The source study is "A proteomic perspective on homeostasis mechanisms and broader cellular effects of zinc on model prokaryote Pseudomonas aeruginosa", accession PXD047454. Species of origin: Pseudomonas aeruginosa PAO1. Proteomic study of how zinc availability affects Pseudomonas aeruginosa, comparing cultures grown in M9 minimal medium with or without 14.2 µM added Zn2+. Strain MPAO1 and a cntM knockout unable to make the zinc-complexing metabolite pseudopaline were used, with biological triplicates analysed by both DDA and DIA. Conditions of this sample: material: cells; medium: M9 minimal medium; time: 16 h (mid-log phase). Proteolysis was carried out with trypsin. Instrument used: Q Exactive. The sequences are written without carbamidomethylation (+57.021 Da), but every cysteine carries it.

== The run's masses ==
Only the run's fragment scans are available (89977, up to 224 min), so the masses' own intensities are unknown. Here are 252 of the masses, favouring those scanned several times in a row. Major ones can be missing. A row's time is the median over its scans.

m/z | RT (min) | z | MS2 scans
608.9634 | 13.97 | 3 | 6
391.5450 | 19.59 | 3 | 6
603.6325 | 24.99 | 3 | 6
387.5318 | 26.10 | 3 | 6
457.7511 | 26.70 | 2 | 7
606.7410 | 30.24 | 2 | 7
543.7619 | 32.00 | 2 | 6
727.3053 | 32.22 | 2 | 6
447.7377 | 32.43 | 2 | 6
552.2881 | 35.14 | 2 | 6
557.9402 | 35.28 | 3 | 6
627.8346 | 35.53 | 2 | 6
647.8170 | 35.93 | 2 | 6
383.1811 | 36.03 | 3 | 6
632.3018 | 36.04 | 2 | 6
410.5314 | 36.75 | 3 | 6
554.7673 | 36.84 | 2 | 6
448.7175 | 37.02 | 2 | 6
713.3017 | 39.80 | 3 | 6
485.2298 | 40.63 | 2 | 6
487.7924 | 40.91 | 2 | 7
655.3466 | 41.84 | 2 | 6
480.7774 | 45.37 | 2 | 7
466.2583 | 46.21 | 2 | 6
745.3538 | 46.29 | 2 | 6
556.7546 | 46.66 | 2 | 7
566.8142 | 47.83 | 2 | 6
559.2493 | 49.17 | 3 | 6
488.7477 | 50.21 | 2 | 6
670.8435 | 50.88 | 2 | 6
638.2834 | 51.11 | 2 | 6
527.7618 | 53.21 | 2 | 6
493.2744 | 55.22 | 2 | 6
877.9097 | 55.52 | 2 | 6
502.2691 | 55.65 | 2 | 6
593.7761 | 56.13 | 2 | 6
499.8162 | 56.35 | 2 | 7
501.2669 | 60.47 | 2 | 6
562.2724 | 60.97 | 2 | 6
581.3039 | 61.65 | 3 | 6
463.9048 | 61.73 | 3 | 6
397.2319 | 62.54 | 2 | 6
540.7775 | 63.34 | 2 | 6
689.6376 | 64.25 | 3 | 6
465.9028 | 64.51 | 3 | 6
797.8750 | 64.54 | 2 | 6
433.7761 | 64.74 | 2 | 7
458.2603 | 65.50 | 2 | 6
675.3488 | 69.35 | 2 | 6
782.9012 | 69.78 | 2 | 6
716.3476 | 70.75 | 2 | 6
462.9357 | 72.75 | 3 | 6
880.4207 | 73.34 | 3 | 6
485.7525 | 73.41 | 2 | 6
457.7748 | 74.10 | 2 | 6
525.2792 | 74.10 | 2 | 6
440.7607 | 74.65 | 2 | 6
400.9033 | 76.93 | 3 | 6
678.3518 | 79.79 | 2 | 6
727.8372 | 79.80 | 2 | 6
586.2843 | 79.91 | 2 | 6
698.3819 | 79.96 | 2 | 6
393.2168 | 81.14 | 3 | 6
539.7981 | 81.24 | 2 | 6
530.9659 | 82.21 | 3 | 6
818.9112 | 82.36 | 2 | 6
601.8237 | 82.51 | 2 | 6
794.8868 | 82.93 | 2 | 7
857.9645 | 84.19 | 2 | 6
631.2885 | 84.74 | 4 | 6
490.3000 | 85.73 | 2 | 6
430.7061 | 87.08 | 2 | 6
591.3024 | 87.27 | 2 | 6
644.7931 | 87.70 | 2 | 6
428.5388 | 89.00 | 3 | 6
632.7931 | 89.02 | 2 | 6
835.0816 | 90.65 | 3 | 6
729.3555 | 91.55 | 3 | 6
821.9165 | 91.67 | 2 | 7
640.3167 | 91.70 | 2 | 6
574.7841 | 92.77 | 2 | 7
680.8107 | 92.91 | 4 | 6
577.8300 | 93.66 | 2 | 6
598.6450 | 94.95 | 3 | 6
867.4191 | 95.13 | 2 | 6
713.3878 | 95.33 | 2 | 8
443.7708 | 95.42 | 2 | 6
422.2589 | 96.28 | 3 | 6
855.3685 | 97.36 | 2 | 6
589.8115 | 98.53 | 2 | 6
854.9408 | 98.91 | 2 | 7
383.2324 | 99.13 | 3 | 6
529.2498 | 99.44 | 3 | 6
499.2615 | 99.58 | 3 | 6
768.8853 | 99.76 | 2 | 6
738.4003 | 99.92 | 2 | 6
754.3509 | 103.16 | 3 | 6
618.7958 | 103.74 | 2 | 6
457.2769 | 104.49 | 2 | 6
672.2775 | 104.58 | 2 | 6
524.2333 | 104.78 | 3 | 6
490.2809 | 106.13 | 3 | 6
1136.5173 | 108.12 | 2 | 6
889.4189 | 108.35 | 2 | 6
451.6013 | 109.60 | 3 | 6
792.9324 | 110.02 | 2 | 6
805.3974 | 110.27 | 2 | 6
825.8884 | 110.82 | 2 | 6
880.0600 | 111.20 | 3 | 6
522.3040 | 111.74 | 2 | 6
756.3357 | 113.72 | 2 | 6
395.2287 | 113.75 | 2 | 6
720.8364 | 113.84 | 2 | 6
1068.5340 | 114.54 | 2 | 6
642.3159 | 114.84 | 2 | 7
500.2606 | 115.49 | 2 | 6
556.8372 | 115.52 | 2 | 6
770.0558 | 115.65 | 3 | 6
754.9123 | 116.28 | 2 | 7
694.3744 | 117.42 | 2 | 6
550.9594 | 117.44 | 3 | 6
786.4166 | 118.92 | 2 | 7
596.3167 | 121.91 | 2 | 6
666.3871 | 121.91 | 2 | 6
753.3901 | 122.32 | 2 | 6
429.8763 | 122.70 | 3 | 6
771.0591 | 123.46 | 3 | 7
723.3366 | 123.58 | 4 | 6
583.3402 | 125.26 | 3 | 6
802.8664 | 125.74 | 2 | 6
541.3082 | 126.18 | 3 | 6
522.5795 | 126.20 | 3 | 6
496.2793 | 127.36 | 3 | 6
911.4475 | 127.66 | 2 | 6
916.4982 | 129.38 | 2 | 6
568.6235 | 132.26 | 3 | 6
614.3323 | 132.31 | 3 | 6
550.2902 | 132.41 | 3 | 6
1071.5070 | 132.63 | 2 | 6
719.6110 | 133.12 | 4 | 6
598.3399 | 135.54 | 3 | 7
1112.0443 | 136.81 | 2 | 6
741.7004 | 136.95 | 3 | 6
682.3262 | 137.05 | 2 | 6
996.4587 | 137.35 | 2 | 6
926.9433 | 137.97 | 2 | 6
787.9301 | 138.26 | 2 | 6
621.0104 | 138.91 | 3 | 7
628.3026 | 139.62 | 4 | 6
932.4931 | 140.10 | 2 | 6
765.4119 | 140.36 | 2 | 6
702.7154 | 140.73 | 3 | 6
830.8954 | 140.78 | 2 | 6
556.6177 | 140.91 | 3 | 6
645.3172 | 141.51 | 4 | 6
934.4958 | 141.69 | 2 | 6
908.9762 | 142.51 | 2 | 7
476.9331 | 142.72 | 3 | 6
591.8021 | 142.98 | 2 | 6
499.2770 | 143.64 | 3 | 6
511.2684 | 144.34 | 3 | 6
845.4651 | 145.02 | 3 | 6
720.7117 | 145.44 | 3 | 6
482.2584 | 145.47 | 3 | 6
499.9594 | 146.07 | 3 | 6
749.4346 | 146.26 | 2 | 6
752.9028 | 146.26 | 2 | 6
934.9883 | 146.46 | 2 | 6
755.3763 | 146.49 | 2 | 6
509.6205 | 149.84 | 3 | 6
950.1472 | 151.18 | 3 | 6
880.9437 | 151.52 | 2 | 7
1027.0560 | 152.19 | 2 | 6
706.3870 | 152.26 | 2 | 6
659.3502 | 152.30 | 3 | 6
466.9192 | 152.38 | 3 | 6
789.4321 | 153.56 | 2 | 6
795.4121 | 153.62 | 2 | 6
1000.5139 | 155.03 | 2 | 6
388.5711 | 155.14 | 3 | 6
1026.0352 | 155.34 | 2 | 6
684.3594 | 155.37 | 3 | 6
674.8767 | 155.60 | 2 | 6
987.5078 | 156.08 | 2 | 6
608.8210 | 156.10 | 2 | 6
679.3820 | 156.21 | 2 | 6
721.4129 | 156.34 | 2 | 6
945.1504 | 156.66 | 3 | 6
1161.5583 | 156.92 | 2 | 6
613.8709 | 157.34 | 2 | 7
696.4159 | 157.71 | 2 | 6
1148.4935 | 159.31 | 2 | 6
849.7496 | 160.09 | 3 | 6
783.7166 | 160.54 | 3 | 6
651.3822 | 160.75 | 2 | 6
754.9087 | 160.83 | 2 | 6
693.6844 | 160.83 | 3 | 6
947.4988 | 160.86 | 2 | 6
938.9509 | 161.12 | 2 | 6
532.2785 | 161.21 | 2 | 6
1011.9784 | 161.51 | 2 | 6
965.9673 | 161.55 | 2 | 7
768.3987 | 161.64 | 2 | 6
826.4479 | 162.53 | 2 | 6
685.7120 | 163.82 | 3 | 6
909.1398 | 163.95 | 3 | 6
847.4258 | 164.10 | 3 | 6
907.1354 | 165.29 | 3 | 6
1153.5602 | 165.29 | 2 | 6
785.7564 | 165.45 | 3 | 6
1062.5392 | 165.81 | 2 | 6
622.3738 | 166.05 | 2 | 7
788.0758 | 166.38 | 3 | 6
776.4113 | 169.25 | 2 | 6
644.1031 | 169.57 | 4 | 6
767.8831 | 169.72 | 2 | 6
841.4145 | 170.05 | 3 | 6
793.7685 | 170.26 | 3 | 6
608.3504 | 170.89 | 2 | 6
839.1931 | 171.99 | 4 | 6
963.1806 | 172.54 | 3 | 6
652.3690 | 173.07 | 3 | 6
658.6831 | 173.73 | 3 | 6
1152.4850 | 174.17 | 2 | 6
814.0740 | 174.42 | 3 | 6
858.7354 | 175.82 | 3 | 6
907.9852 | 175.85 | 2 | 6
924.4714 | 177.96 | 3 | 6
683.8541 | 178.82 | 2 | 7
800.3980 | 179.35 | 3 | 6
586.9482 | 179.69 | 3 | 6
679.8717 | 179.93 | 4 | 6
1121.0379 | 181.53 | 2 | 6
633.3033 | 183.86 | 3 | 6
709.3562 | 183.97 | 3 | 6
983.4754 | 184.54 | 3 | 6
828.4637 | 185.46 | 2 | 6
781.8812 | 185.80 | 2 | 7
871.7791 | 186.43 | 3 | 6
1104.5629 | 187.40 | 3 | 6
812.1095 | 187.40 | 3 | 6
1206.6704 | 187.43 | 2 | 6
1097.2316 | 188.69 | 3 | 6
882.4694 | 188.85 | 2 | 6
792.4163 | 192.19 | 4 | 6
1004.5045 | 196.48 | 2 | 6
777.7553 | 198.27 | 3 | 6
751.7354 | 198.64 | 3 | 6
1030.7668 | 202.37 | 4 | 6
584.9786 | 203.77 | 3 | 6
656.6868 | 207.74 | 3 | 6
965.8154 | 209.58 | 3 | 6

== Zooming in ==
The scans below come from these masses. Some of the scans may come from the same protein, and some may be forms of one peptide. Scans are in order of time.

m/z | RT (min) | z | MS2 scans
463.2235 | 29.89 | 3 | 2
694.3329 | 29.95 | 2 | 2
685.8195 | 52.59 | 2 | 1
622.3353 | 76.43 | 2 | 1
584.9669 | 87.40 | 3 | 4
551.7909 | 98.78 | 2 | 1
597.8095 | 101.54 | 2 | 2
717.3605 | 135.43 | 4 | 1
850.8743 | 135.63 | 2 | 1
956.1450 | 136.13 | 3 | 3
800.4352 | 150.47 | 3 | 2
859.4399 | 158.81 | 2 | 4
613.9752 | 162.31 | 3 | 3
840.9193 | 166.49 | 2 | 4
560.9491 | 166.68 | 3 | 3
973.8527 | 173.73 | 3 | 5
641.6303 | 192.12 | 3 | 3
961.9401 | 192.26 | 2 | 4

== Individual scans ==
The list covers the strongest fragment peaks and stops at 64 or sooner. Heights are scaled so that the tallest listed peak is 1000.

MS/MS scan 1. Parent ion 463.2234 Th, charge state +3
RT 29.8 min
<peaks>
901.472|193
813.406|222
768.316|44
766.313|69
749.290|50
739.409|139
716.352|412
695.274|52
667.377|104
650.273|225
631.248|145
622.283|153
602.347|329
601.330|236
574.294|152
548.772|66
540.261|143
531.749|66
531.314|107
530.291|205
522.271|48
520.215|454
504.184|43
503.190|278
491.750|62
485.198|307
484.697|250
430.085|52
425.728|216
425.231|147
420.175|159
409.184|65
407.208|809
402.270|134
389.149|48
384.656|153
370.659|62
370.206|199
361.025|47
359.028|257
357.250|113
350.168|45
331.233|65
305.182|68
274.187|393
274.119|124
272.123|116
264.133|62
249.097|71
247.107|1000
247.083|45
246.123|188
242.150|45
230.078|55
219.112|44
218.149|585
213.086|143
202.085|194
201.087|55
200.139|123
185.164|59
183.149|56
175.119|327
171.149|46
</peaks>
Assigned peaks:
ion	m/z
y2 +AK	218.149
y3 +I	331.233
y4 +A	402.270
y5 +E	531.314
y6 +A	602.347
y7 +H	739.409
y7²⁺	370.206
y9²⁺ +DQ	491.750
y10²⁺ +N	548.772
y2-H2O	200.139
y8-H2O²⁺	425.231
y8-NH3²⁺	425.728
y10-NH3²⁺	540.261
b2-H2O	274.119
b3-NH3	389.149
b4-H2O	503.190
b5-H2O	631.248
b6-H2O²⁺	384.656
b7-H2O²⁺	420.175
b8-H2O²⁺	484.697
b9-H2O²⁺	520.215
a2	264.133
int AEA	272.123
int HAEA	409.184
Match: QYNDQHAEAIAK
Confidence: very high

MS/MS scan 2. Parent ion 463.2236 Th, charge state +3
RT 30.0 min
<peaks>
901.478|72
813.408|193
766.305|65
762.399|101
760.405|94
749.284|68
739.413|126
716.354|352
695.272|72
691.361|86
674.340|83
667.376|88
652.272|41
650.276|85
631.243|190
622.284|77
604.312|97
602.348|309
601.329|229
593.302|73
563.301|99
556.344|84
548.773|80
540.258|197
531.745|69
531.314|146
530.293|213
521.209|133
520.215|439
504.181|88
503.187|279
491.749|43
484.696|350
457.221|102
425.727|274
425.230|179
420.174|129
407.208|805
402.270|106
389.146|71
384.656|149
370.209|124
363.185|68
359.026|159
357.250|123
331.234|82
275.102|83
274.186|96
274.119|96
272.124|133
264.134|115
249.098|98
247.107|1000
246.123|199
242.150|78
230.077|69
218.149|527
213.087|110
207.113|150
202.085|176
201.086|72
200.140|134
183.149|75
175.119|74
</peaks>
Same precursor as scan 1 and at about the same time. The peaks in common include that scan's y3, y4, y5, y6, y7, y7²⁺, y9²⁺ and y10²⁺.
Assigned peaks:
ion	m/z
y2 +AK	218.149
y3 +I	331.234
y4 +A	402.270
y5 +E	531.314
y6 +A	602.348
y7 +H	739.413
y7²⁺	370.209
y9²⁺ +DQ	491.749
y10²⁺ +N	548.773
b4	521.209
y2-H2O	200.140
y8-H2O²⁺	425.230
y8-NH3²⁺	425.727
y10-NH3²⁺	540.258
b2-H2O	274.119
b2-NH3	275.102
b3-NH3	389.146
b4-H2O	503.187
b4-NH3	504.181
b5-H2O	631.243
b6-H2O²⁺	384.656
b7-H2O²⁺	420.174
b8-H2O²⁺	484.696
b9-H2O²⁺	520.215
a2	264.134
precursor-H2O³⁺	457.221
int AE	201.086
int ND	230.077
int AEA	272.124
Match: QYNDQHAEAIAK
Confidence: very high

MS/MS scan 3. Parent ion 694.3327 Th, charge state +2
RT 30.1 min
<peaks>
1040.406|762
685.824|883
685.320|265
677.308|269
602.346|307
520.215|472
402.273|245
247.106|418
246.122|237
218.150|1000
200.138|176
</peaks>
The same neutral mass as scan 2, at another charge and at about the same time. Shared peaks include that scan's y2, y4 and y6.
Assigned peaks:
ion	m/z
y2 +AK	218.150
y4 +AI	402.273
y6 +AE	602.346
y2-H2O	200.138
b9-NH3	1040.406
b9-H2O²⁺	520.215
precursor-H2O²⁺	685.320
precursor-NH3²⁺	685.824
Match: QYNDQHAEAIAK
Confidence: high

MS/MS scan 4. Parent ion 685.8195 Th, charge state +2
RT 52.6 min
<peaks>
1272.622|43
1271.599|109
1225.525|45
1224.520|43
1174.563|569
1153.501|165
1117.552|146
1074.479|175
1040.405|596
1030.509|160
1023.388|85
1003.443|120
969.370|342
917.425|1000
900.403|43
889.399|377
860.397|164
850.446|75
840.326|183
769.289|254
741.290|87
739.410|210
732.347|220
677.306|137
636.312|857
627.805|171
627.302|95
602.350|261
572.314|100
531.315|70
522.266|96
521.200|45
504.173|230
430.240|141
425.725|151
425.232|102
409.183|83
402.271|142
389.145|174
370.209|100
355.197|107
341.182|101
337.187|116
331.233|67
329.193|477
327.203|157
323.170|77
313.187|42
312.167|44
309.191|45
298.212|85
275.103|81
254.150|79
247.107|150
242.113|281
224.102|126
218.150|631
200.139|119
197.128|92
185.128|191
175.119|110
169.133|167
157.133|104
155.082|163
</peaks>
Against scan 1, this peptide measures about 17.02 Da lighter. The peaks in common include that scan's y2, y3, y4, y5, y6, y7 and y7²⁺.
Assigned peaks:
ion	m/z
y2 +AK	218.150
y3 +I	331.233
y4 +A	402.271
y5 +E	531.315
y6 +A	602.350
y7 +H	739.410
y7²⁺	370.209
b2 +(pyro)-QY	275.103
b3 +N	389.145
b4 +D	504.173
b6 +QH	769.289
b7 +A	840.326
b8 +E	969.370
b9 +A	1040.405
b11 +IA	1224.520
y2-H2O	200.139
y8-NH3	850.446
y8-H2O²⁺	425.232
y8-NH3²⁺	425.725
b9-NH3	1023.388
a2	247.107
a6	741.290
precursor-NH3²⁺	677.306
int HAEA	409.183
int YNDQ	521.200
b11 M+1	1225.525
Match: (pyro)-QYNDQHAEAIAK
Confidence: very high
Apparently also in the isolation window: AIIANPNSSAEER, charge 2, m/z 686.35; its peaks: y1 175.119, b2 185.128, b3 298.212, y8 889.399, y9 1003.443, y10 1074.479

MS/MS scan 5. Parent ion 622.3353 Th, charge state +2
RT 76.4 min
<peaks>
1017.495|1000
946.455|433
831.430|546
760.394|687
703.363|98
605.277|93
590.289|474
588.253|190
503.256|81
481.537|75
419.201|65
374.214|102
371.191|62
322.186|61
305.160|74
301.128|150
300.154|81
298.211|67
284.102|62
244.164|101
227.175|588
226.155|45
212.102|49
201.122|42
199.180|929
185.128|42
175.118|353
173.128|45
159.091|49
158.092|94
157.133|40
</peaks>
Assigned peaks:
ion	m/z
y1 +R	175.118
y3 +AQ	374.214
y4 +E	503.256
y5 +S	590.289
y7 +GI	760.394
y8 +A	831.430
y9 +D	946.455
y10 +A	1017.495
b2 +LL	227.175
b3 +A	298.211
y1-NH3	158.092
a2	199.180
int LA-CO	157.133
int IS-CO	173.128
int LA	185.128
int IS	201.122
int LAD	300.154
int LADA	371.191
Match: LLADAGISEAQR
Confidence: very high

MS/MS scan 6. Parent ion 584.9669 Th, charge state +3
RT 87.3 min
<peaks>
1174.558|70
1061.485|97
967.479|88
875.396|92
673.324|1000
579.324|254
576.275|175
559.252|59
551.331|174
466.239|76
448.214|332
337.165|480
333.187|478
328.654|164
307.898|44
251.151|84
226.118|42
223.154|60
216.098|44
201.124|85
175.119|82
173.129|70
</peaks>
Assigned peaks:
ion	m/z
y1 +R	175.119
y3 +GT	333.187
y4 +D	448.214
y5 +Q	576.275
y6 +P	673.324
y6²⁺	337.165
y8 +SD	875.396
y10 +SV	1061.485
y11 +L	1174.558
b2 +IS	201.124
b5 +QIH	579.324
y4-NH3²⁺	216.098
y5-NH3	559.252
y6-NH3²⁺	328.654
a2	173.129
a5	551.331
int IH-CO	223.154
int PQ	226.118
int IH	251.151
int SQIH	466.239
Match: ISQIHLSVSDPQDGTR
Confidence: very high

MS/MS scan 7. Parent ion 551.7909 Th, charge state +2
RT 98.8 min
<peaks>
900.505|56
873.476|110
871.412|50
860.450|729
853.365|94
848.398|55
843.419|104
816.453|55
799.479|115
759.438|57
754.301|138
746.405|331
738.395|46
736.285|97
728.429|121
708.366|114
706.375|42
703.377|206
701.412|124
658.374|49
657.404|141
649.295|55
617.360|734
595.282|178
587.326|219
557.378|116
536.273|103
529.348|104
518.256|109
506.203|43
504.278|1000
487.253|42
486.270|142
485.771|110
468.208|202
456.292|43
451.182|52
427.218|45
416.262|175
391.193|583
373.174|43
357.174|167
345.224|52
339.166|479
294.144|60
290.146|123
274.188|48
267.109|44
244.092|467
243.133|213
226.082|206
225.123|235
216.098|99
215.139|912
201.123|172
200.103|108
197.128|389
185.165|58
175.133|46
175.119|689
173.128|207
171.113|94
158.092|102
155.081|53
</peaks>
Assigned peaks:
ion	m/z
y1 +R	175.119
y2 +D	290.146
y3 +T	391.193
y4 +L	504.278
y5 +L	617.360
y6 +E	746.405
y7 +N	860.450
b2 +EL	243.133
b3 +N	357.174
y1-NH3	158.092
y4-H2O	486.270
y4-NH3	487.253
y7-NH3	843.419
b2-H2O	225.123
b3-H2O	339.166
b4-H2O	468.208
a2	215.139
int NE-CO	216.098
int NE-H2O	226.082
int NE	244.092
Match: ELNELLTDR
Confidence: very high

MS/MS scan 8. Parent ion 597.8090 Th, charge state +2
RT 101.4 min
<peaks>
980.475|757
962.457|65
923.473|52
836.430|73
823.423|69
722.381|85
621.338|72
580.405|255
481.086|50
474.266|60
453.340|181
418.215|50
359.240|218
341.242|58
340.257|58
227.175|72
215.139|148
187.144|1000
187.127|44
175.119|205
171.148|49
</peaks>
Assigned peaks:
ion	m/z
y1 +R	175.119
y3 +IA	359.240
y4 +D	474.266
y5 +F	621.338
y6 +T	722.381
y7 +N	836.430
y9 +GS	980.475
b2 +TL	215.139
y9-H2O	962.457
a2	187.144
Match: TLGSNTFDIAR
Confidence: very high

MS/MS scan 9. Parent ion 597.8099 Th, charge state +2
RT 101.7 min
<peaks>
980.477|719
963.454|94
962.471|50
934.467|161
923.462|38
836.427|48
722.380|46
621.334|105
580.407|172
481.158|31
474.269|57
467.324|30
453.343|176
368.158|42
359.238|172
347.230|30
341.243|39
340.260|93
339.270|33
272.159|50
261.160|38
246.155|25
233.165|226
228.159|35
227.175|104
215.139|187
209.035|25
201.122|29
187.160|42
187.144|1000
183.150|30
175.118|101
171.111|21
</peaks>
Same precursor as scan 8 and at about the same time. Shared peaks include scan 8's b2, y1, y3, y4, y5, y6, y7 and y9.
Assigned peaks:
ion	m/z
y1 +R	175.118
y2 +A	246.155
y3 +I	359.238
y4 +D	474.269
y5 +F	621.334
y6 +T	722.380
y7 +N	836.427
y8 +S	923.462
y9 +G	980.477
b2 +TL	215.139
b3 +G	272.159
y9-H2O	962.471
y9-NH3	963.454
a2	187.144
int LG	171.111
Match: TLGSNTFDIAR
Confidence: very high

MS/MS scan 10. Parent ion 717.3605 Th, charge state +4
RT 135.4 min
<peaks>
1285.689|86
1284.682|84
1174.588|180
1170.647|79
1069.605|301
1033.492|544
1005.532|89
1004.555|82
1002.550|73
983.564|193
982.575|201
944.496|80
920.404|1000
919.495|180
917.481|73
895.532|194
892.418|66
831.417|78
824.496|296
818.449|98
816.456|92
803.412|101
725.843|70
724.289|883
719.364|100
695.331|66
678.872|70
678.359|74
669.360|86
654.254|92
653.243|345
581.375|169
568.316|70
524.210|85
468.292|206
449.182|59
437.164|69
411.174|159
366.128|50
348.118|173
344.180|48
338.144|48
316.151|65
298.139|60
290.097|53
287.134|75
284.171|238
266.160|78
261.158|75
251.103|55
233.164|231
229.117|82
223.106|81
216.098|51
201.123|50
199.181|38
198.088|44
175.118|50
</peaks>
Assigned peaks:
ion	m/z
y2 +HK	284.171
y4 +AL	468.292
y5 +I	581.375
y8 +GSV	824.496
y9 +A	895.532
y10 +S	982.575
y11 +S	1069.605
y12 +T	1170.647
y13 +N	1284.682
y14²⁺ +A	678.359
y16²⁺ +SY	803.412
b5	524.210
b6 +E	653.243
b7 +A	724.289
b8²⁺ +P	411.174
b9 +V	920.404
b10 +I	1033.492
y2-H2O	266.160
y14-H2O²⁺	669.360
a9	892.418
int NT-H2O	198.088
int LD-CO	201.123
int NT	216.098
int SY-CO	223.106
int LD	229.117
int SY	251.103
int ANT	287.134
int EAP	298.139
int LDS	316.151
int EAH	338.144
int DSY-H2O	348.118
int DSY	366.128
int DSYA	437.164
y13 M+1	1285.689
Match: DAEAHEAPVILDSYANTSSAGSVIALHK
Confidence: very high

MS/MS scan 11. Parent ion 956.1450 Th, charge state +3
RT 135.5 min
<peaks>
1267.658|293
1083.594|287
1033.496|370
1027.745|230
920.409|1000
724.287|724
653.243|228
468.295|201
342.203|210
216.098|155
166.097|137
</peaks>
Same neutral mass as scan 10, in a different charge state and at about the same time. Shared peaks include that scan's b6, b7, b9, b10 and y4.
Assigned peaks:
ion	m/z
y4	468.295
b6	653.243
b7 +A	724.287
b9 +PV	920.409
b10 +I	1033.496
y13-NH3	1267.658
int NT	216.098
int ILD	342.203
Match: DAEAHEAPVILDSYANTSSAGSVIALHK
Confidence: low

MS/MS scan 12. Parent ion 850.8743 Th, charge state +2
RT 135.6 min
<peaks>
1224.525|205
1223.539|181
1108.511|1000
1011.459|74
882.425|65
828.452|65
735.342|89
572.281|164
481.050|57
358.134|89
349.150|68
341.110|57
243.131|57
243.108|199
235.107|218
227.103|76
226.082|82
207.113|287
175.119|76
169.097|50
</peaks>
Assigned peaks: none made
Match: none found
Some peaks fit a peptide that may have been co-isolated: AYNQDPEFYSFYR, charge 2, m/z 850.37; its peaks: y1 175.119, b2 235.107, b3 349.150, y4 572.281, y5 735.342, y7 1011.459, y8 1108.511, y9 1223.539

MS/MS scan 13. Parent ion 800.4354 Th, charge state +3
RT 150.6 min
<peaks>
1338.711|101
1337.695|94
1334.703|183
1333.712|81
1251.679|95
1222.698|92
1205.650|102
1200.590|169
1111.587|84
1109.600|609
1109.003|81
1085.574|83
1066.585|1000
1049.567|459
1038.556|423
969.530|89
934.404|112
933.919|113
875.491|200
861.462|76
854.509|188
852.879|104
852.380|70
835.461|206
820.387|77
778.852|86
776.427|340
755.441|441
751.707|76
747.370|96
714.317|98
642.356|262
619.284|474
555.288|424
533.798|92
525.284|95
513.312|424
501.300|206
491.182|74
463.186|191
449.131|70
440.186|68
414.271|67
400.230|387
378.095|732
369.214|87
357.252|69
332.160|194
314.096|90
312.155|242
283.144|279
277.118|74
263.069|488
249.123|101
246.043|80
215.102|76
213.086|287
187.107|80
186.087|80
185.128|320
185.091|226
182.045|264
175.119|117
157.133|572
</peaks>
Assigned peaks:
ion	m/z
y1 +R	175.119
y3 +PQ	400.230
y4 +L	513.312
y5 +E	642.356
y6 +L	755.441
y7 +V	854.509
y8 +D	969.530
y9 +P	1066.585
y9²⁺	533.798
b7	835.461
b9 +VD	1049.567
b9²⁺	525.284
b11 +VG	1205.650
b12 +Q	1333.712
y6-H2O²⁺	369.214
int PDV	312.155
Match: LLEHTLQVDVGQPDVLELPQR
Confidence: very high

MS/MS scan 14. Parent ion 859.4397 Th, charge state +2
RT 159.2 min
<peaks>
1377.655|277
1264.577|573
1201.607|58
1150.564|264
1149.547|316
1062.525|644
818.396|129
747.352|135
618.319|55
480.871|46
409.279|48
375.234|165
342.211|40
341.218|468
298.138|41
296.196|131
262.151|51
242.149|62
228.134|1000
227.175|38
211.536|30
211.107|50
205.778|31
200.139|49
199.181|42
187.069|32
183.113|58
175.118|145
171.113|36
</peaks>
Assigned peaks:
ion	m/z
y1 +R	175.118
y2 +S	262.151
y3 +I	375.234
y5 +QD	618.319
y6 +E	747.352
y7 +A	818.396
y9 +PF	1062.525
y10 +S	1149.547
y11 +D	1264.577
y12 +L	1377.655
b2 +LN	228.134
b3 +L	341.218
b2-NH3	211.107
a2	200.139
int LL-CO	199.181
int LL	227.175
Match: LNLLDSPFAEQDISR
Confidence: very high

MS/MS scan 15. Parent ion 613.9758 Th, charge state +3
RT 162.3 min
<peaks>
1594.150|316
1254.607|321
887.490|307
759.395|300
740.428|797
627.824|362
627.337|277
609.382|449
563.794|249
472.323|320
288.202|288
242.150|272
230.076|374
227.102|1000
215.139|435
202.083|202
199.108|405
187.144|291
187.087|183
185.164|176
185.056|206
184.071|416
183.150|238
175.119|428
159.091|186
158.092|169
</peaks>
Assigned peaks:
ion	m/z
y1 +R	175.119
y2 +L	288.202
y4 +AL	472.323
y5 +H	609.382
y6 +M	740.428
y7 +F	887.490
b2 +ND	230.076
y1-NH3	158.092
y9-NH3²⁺	563.794
y10-NH3²⁺	627.824
a2	202.083
int PE-CO	199.108
int PE	227.102
int LQ	242.150
Match: NDPELQQQFMHALLR
Confidence: very high

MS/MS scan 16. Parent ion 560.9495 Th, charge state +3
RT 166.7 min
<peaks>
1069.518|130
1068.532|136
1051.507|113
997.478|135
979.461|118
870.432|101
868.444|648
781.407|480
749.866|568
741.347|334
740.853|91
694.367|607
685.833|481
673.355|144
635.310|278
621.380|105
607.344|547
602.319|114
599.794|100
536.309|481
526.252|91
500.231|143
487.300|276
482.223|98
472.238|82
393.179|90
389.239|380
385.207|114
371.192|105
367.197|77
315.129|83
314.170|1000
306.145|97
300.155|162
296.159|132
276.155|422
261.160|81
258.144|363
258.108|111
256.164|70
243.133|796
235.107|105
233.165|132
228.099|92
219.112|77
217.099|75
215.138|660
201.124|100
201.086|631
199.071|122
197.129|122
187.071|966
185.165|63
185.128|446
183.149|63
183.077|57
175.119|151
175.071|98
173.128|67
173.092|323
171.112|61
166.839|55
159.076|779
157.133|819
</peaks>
Assigned peaks:
ion	m/z
y2 +EK	276.155
y3 +I	389.239
y4 +F	536.309
y5 +A	607.344
y6 +S	694.367
y7 +S	781.407
y8 +S	868.444
y9 +E	997.478
y10 +A	1068.532
b2 +GE	187.071
b3 +L	300.155
b5 +EA	500.231
y2-H2O	258.144
y9-H2O	979.461
y10-NH3	1051.507
y10-NH3²⁺	526.252
b5-H2O	482.223
a2	159.076
a5	472.238
int AL-CO	157.133
int EA-CO	173.092
int SS	175.071
int EA-H2O	183.077
int AL	185.128
int EA	201.086
int EL-CO	215.138
int AF	219.112
int FI-CO	233.165
int EL	243.133
int ALA	256.164
int FI	261.160
int LEA-H2O	296.159
int SAF	306.145
int LEA	314.170
int EALA	385.207
int SSAF	393.179
Match: GELEALAESSSAFIEK
Confidence: very high

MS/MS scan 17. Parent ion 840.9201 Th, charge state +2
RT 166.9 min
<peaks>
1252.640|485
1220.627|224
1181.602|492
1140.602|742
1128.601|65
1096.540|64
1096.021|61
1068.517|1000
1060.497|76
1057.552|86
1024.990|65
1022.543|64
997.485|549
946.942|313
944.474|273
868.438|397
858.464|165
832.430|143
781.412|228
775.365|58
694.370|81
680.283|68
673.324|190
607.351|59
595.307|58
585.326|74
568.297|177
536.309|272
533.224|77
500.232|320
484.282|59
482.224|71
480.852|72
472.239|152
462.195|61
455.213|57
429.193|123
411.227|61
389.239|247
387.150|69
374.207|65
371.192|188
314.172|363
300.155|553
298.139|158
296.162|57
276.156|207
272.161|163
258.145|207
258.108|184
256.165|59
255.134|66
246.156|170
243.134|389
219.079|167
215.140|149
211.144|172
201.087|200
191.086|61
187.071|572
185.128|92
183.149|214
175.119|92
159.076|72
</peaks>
Same neutral mass as scan 16, at another charge and at about the same time. Shared peaks include scan 16's y3, y4, y5, y6, y7, y8, y9 and y10.
Assigned peaks:
ion	m/z
y2 +EK	276.156
y3 +I	389.239
y4 +F	536.309
y5 +A	607.351
y6 +S	694.370
y7 +S	781.412
y8 +S	868.438
y9 +E	997.485
y10 +A	1068.517
y11 +L	1181.602
y12 +A	1252.640
b2 +GE	187.071
b3 +L	300.155
b4 +E	429.193
b5 +A	500.232
y2-H2O	258.145
b5-H2O	482.224
b6-H2O	595.307
a2	159.076
a3	272.161
a5	472.239
int AL	185.128
int EA	201.087
int EL-CO	215.140
int EL	243.134
int ALA	256.165
int LEA-H2O	296.162
int LEA	314.172
Match: GELEALAESSSAFIEK
Confidence: very high

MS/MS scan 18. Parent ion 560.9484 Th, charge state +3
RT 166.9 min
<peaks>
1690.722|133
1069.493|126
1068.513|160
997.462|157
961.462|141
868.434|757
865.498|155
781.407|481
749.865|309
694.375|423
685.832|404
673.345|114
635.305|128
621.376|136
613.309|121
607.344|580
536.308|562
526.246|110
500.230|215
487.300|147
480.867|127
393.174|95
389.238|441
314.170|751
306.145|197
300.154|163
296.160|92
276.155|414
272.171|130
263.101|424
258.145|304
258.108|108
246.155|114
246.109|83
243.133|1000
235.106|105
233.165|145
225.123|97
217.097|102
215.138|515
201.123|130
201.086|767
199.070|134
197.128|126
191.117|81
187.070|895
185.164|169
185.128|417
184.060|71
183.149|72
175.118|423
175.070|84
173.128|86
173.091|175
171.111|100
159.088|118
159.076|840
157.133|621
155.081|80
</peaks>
The same neutral mass as scan 17, in a different charge state and at about the same time. Shared peaks include that scan's y2, y3, y4, y5, y6, y7, y8 and y10.
Assigned peaks:
ion	m/z
y2 +EK	276.155
y3 +I	389.238
y4 +F	536.308
y5 +A	607.344
y6 +S	694.375
y7 +S	781.407
y8 +S	868.434
y10 +AE	1068.513
b2 +GE	187.070
b3 +L	300.154
b5 +EA	500.230
b6 +L	613.309
y2-H2O	258.145
y10-NH3²⁺	526.246
a2	159.076
int AL-CO	157.133
int EA-CO	173.091
int SS	175.070
int AL	185.128
int EA	201.086
int EL-CO	215.138
int EL-H2O	225.123
int EL	243.133
int SSA	246.109
int LEA-H2O	296.160
int SAF	306.145
int LEA	314.170
int SSAF	393.174
Match: GELEALAESSSAFIEK
Confidence: very high

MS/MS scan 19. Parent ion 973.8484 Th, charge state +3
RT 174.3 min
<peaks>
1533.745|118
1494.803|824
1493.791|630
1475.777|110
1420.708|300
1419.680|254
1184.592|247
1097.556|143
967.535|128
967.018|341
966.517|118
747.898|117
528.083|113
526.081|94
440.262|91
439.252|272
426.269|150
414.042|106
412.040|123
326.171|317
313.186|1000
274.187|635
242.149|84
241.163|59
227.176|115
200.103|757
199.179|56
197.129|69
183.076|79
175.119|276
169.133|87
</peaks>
Assigned peaks: none made
Match: unknown

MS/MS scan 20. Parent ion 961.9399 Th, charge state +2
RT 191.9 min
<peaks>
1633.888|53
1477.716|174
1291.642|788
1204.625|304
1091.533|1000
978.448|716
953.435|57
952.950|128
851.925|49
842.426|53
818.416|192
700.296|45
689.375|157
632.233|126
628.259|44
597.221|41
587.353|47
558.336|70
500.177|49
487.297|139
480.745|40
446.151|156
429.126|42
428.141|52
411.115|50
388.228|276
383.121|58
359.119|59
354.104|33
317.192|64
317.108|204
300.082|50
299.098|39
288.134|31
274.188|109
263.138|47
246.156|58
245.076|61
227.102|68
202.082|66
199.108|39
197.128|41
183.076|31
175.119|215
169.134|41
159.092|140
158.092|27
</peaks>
Assigned peaks:
ion	m/z
y1 +R	175.119
y2 +A	246.156
y3 +A	317.192
y4 +A	388.228
y5 +V	487.297
y6 +A	558.336
y7 +M	689.375
y8 +E	818.416
y9 +C	978.448
y10 +L	1091.533
y11 +I	1204.625
y12 +S	1291.642
y13 +W	1477.716
b2 +SN	202.082
b3 +D	317.108
b4 +E	446.151
b5 +W	632.233
y1-NH3	158.092
b3-H2O	299.098
b3-NH3	300.082
b4-H2O	428.141
b4-NH3	429.126
int DE	245.076
int NDE	359.119
immonium W	159.092
Match: SNDEWSILCEMAVAAAR
Confidence: very high

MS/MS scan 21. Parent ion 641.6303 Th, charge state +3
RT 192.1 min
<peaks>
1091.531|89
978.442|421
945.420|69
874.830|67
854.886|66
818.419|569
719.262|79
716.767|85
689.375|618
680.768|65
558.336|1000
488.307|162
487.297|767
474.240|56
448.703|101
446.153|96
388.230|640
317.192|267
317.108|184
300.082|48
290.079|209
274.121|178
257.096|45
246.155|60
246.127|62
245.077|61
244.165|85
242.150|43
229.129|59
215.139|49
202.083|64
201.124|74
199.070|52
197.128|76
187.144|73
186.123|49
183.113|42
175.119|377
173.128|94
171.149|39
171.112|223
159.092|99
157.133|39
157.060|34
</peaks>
The same neutral mass as scan 20, at another charge and at about the same time. The peaks in common include that scan's y3, y4, y5, y6, y7, y8, y9 and y10.
Assigned peaks:
ion	m/z
y1 +R	175.119
y2 +A	246.155
y3 +A	317.192
y4 +A	388.230
y5 +V	487.297
y6 +A	558.336
y7 +M	689.375
y8 +E	818.419
y9 +C	978.442
y10 +L	1091.531
b2 +SN	202.083
b3 +D	317.108
b4 +E	446.153
b6 +WS	719.262
b8 +IL	945.420
y2-NH3	229.129
b3-NH3	300.082
int AV	171.112
int SI-CO	173.128
int SI-H2O	183.113
int SI	201.124
int AVA	242.150
int DE	245.077
int WS	274.121
int CE	290.079
int SILC	474.240
immonium W	159.092
Match: SNDEWSILCEMAVAAAR
Confidence: very high

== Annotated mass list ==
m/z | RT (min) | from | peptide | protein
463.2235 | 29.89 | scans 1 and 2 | QYNDQHAEAIAK | PA3286
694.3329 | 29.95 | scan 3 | QYNDQHAEAIAK | PA3286
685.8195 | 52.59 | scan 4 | (pyro)-QYNDQHAEAIAK | PA3286
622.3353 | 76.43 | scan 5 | LLADAGISEAQR | YjiS-like domain-containing protein (Q9HTC1)
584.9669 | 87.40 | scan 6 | ISQIHLSVSDPQDGTR | Lipoprotein (Q9I503)
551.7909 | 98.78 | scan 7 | ELNELLTDR | Lipoprotein (Q9I503)
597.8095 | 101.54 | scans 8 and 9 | TLGSNTFDIAR | YjiS-like domain-containing protein (Q9HTC1)
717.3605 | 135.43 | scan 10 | DAEAHEAPVILDSYANTSSAGSVIALHK | PA3286
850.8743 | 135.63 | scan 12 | not assigned | -
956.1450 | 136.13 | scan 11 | DAEAHEAPVILDSYANTSSAGSVIALHK (uncertain) | PA3286, if the peptide is right
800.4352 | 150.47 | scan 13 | LLEHTLQVDVGQPDVLELPQR | Lipoprotein (Q9I503)
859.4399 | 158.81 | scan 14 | LNLLDSPFAEQDISR | Lipoprotein (Q9I503)
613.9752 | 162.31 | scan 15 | NDPELQQQFMHALLR | Lipoprotein (Q9I503)
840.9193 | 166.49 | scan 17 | GELEALAESSSAFIEK | PA3286
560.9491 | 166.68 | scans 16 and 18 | GELEALAESSSAFIEK | PA3286
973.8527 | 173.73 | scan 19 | not assigned | -
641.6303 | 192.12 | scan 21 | SNDEWSILCEMAVAAAR | PA3286
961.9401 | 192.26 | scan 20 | SNDEWSILCEMAVAAAR | PA3286

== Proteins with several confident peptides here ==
- Scans 1, 2, 3, 4, 10, 16, 17, 18, 20 and 21: 4 peptides of Beta-ketodecanoyl-[acyl-carrier-protein] synthase (PA3286, Q9HYV7). These scans cover residues 10-37, 66-82 and 293-320 of its 350 residues. Scan 11 may belong here too.
- Scans 5, 8 and 9: 2 peptides of YjiS-like domain-containing protein (PA5446, Q9HTC1). These scans cover residues 4-14 and 46-57 of its 67 residues.
- Scans 6, 7, 13, 14 and 15: 5 peptides of Lipoprotein (PA0955, Q9I503). These scans cover residues 41-61, 184-192, 198-228 and 291-305 of its 318 residues.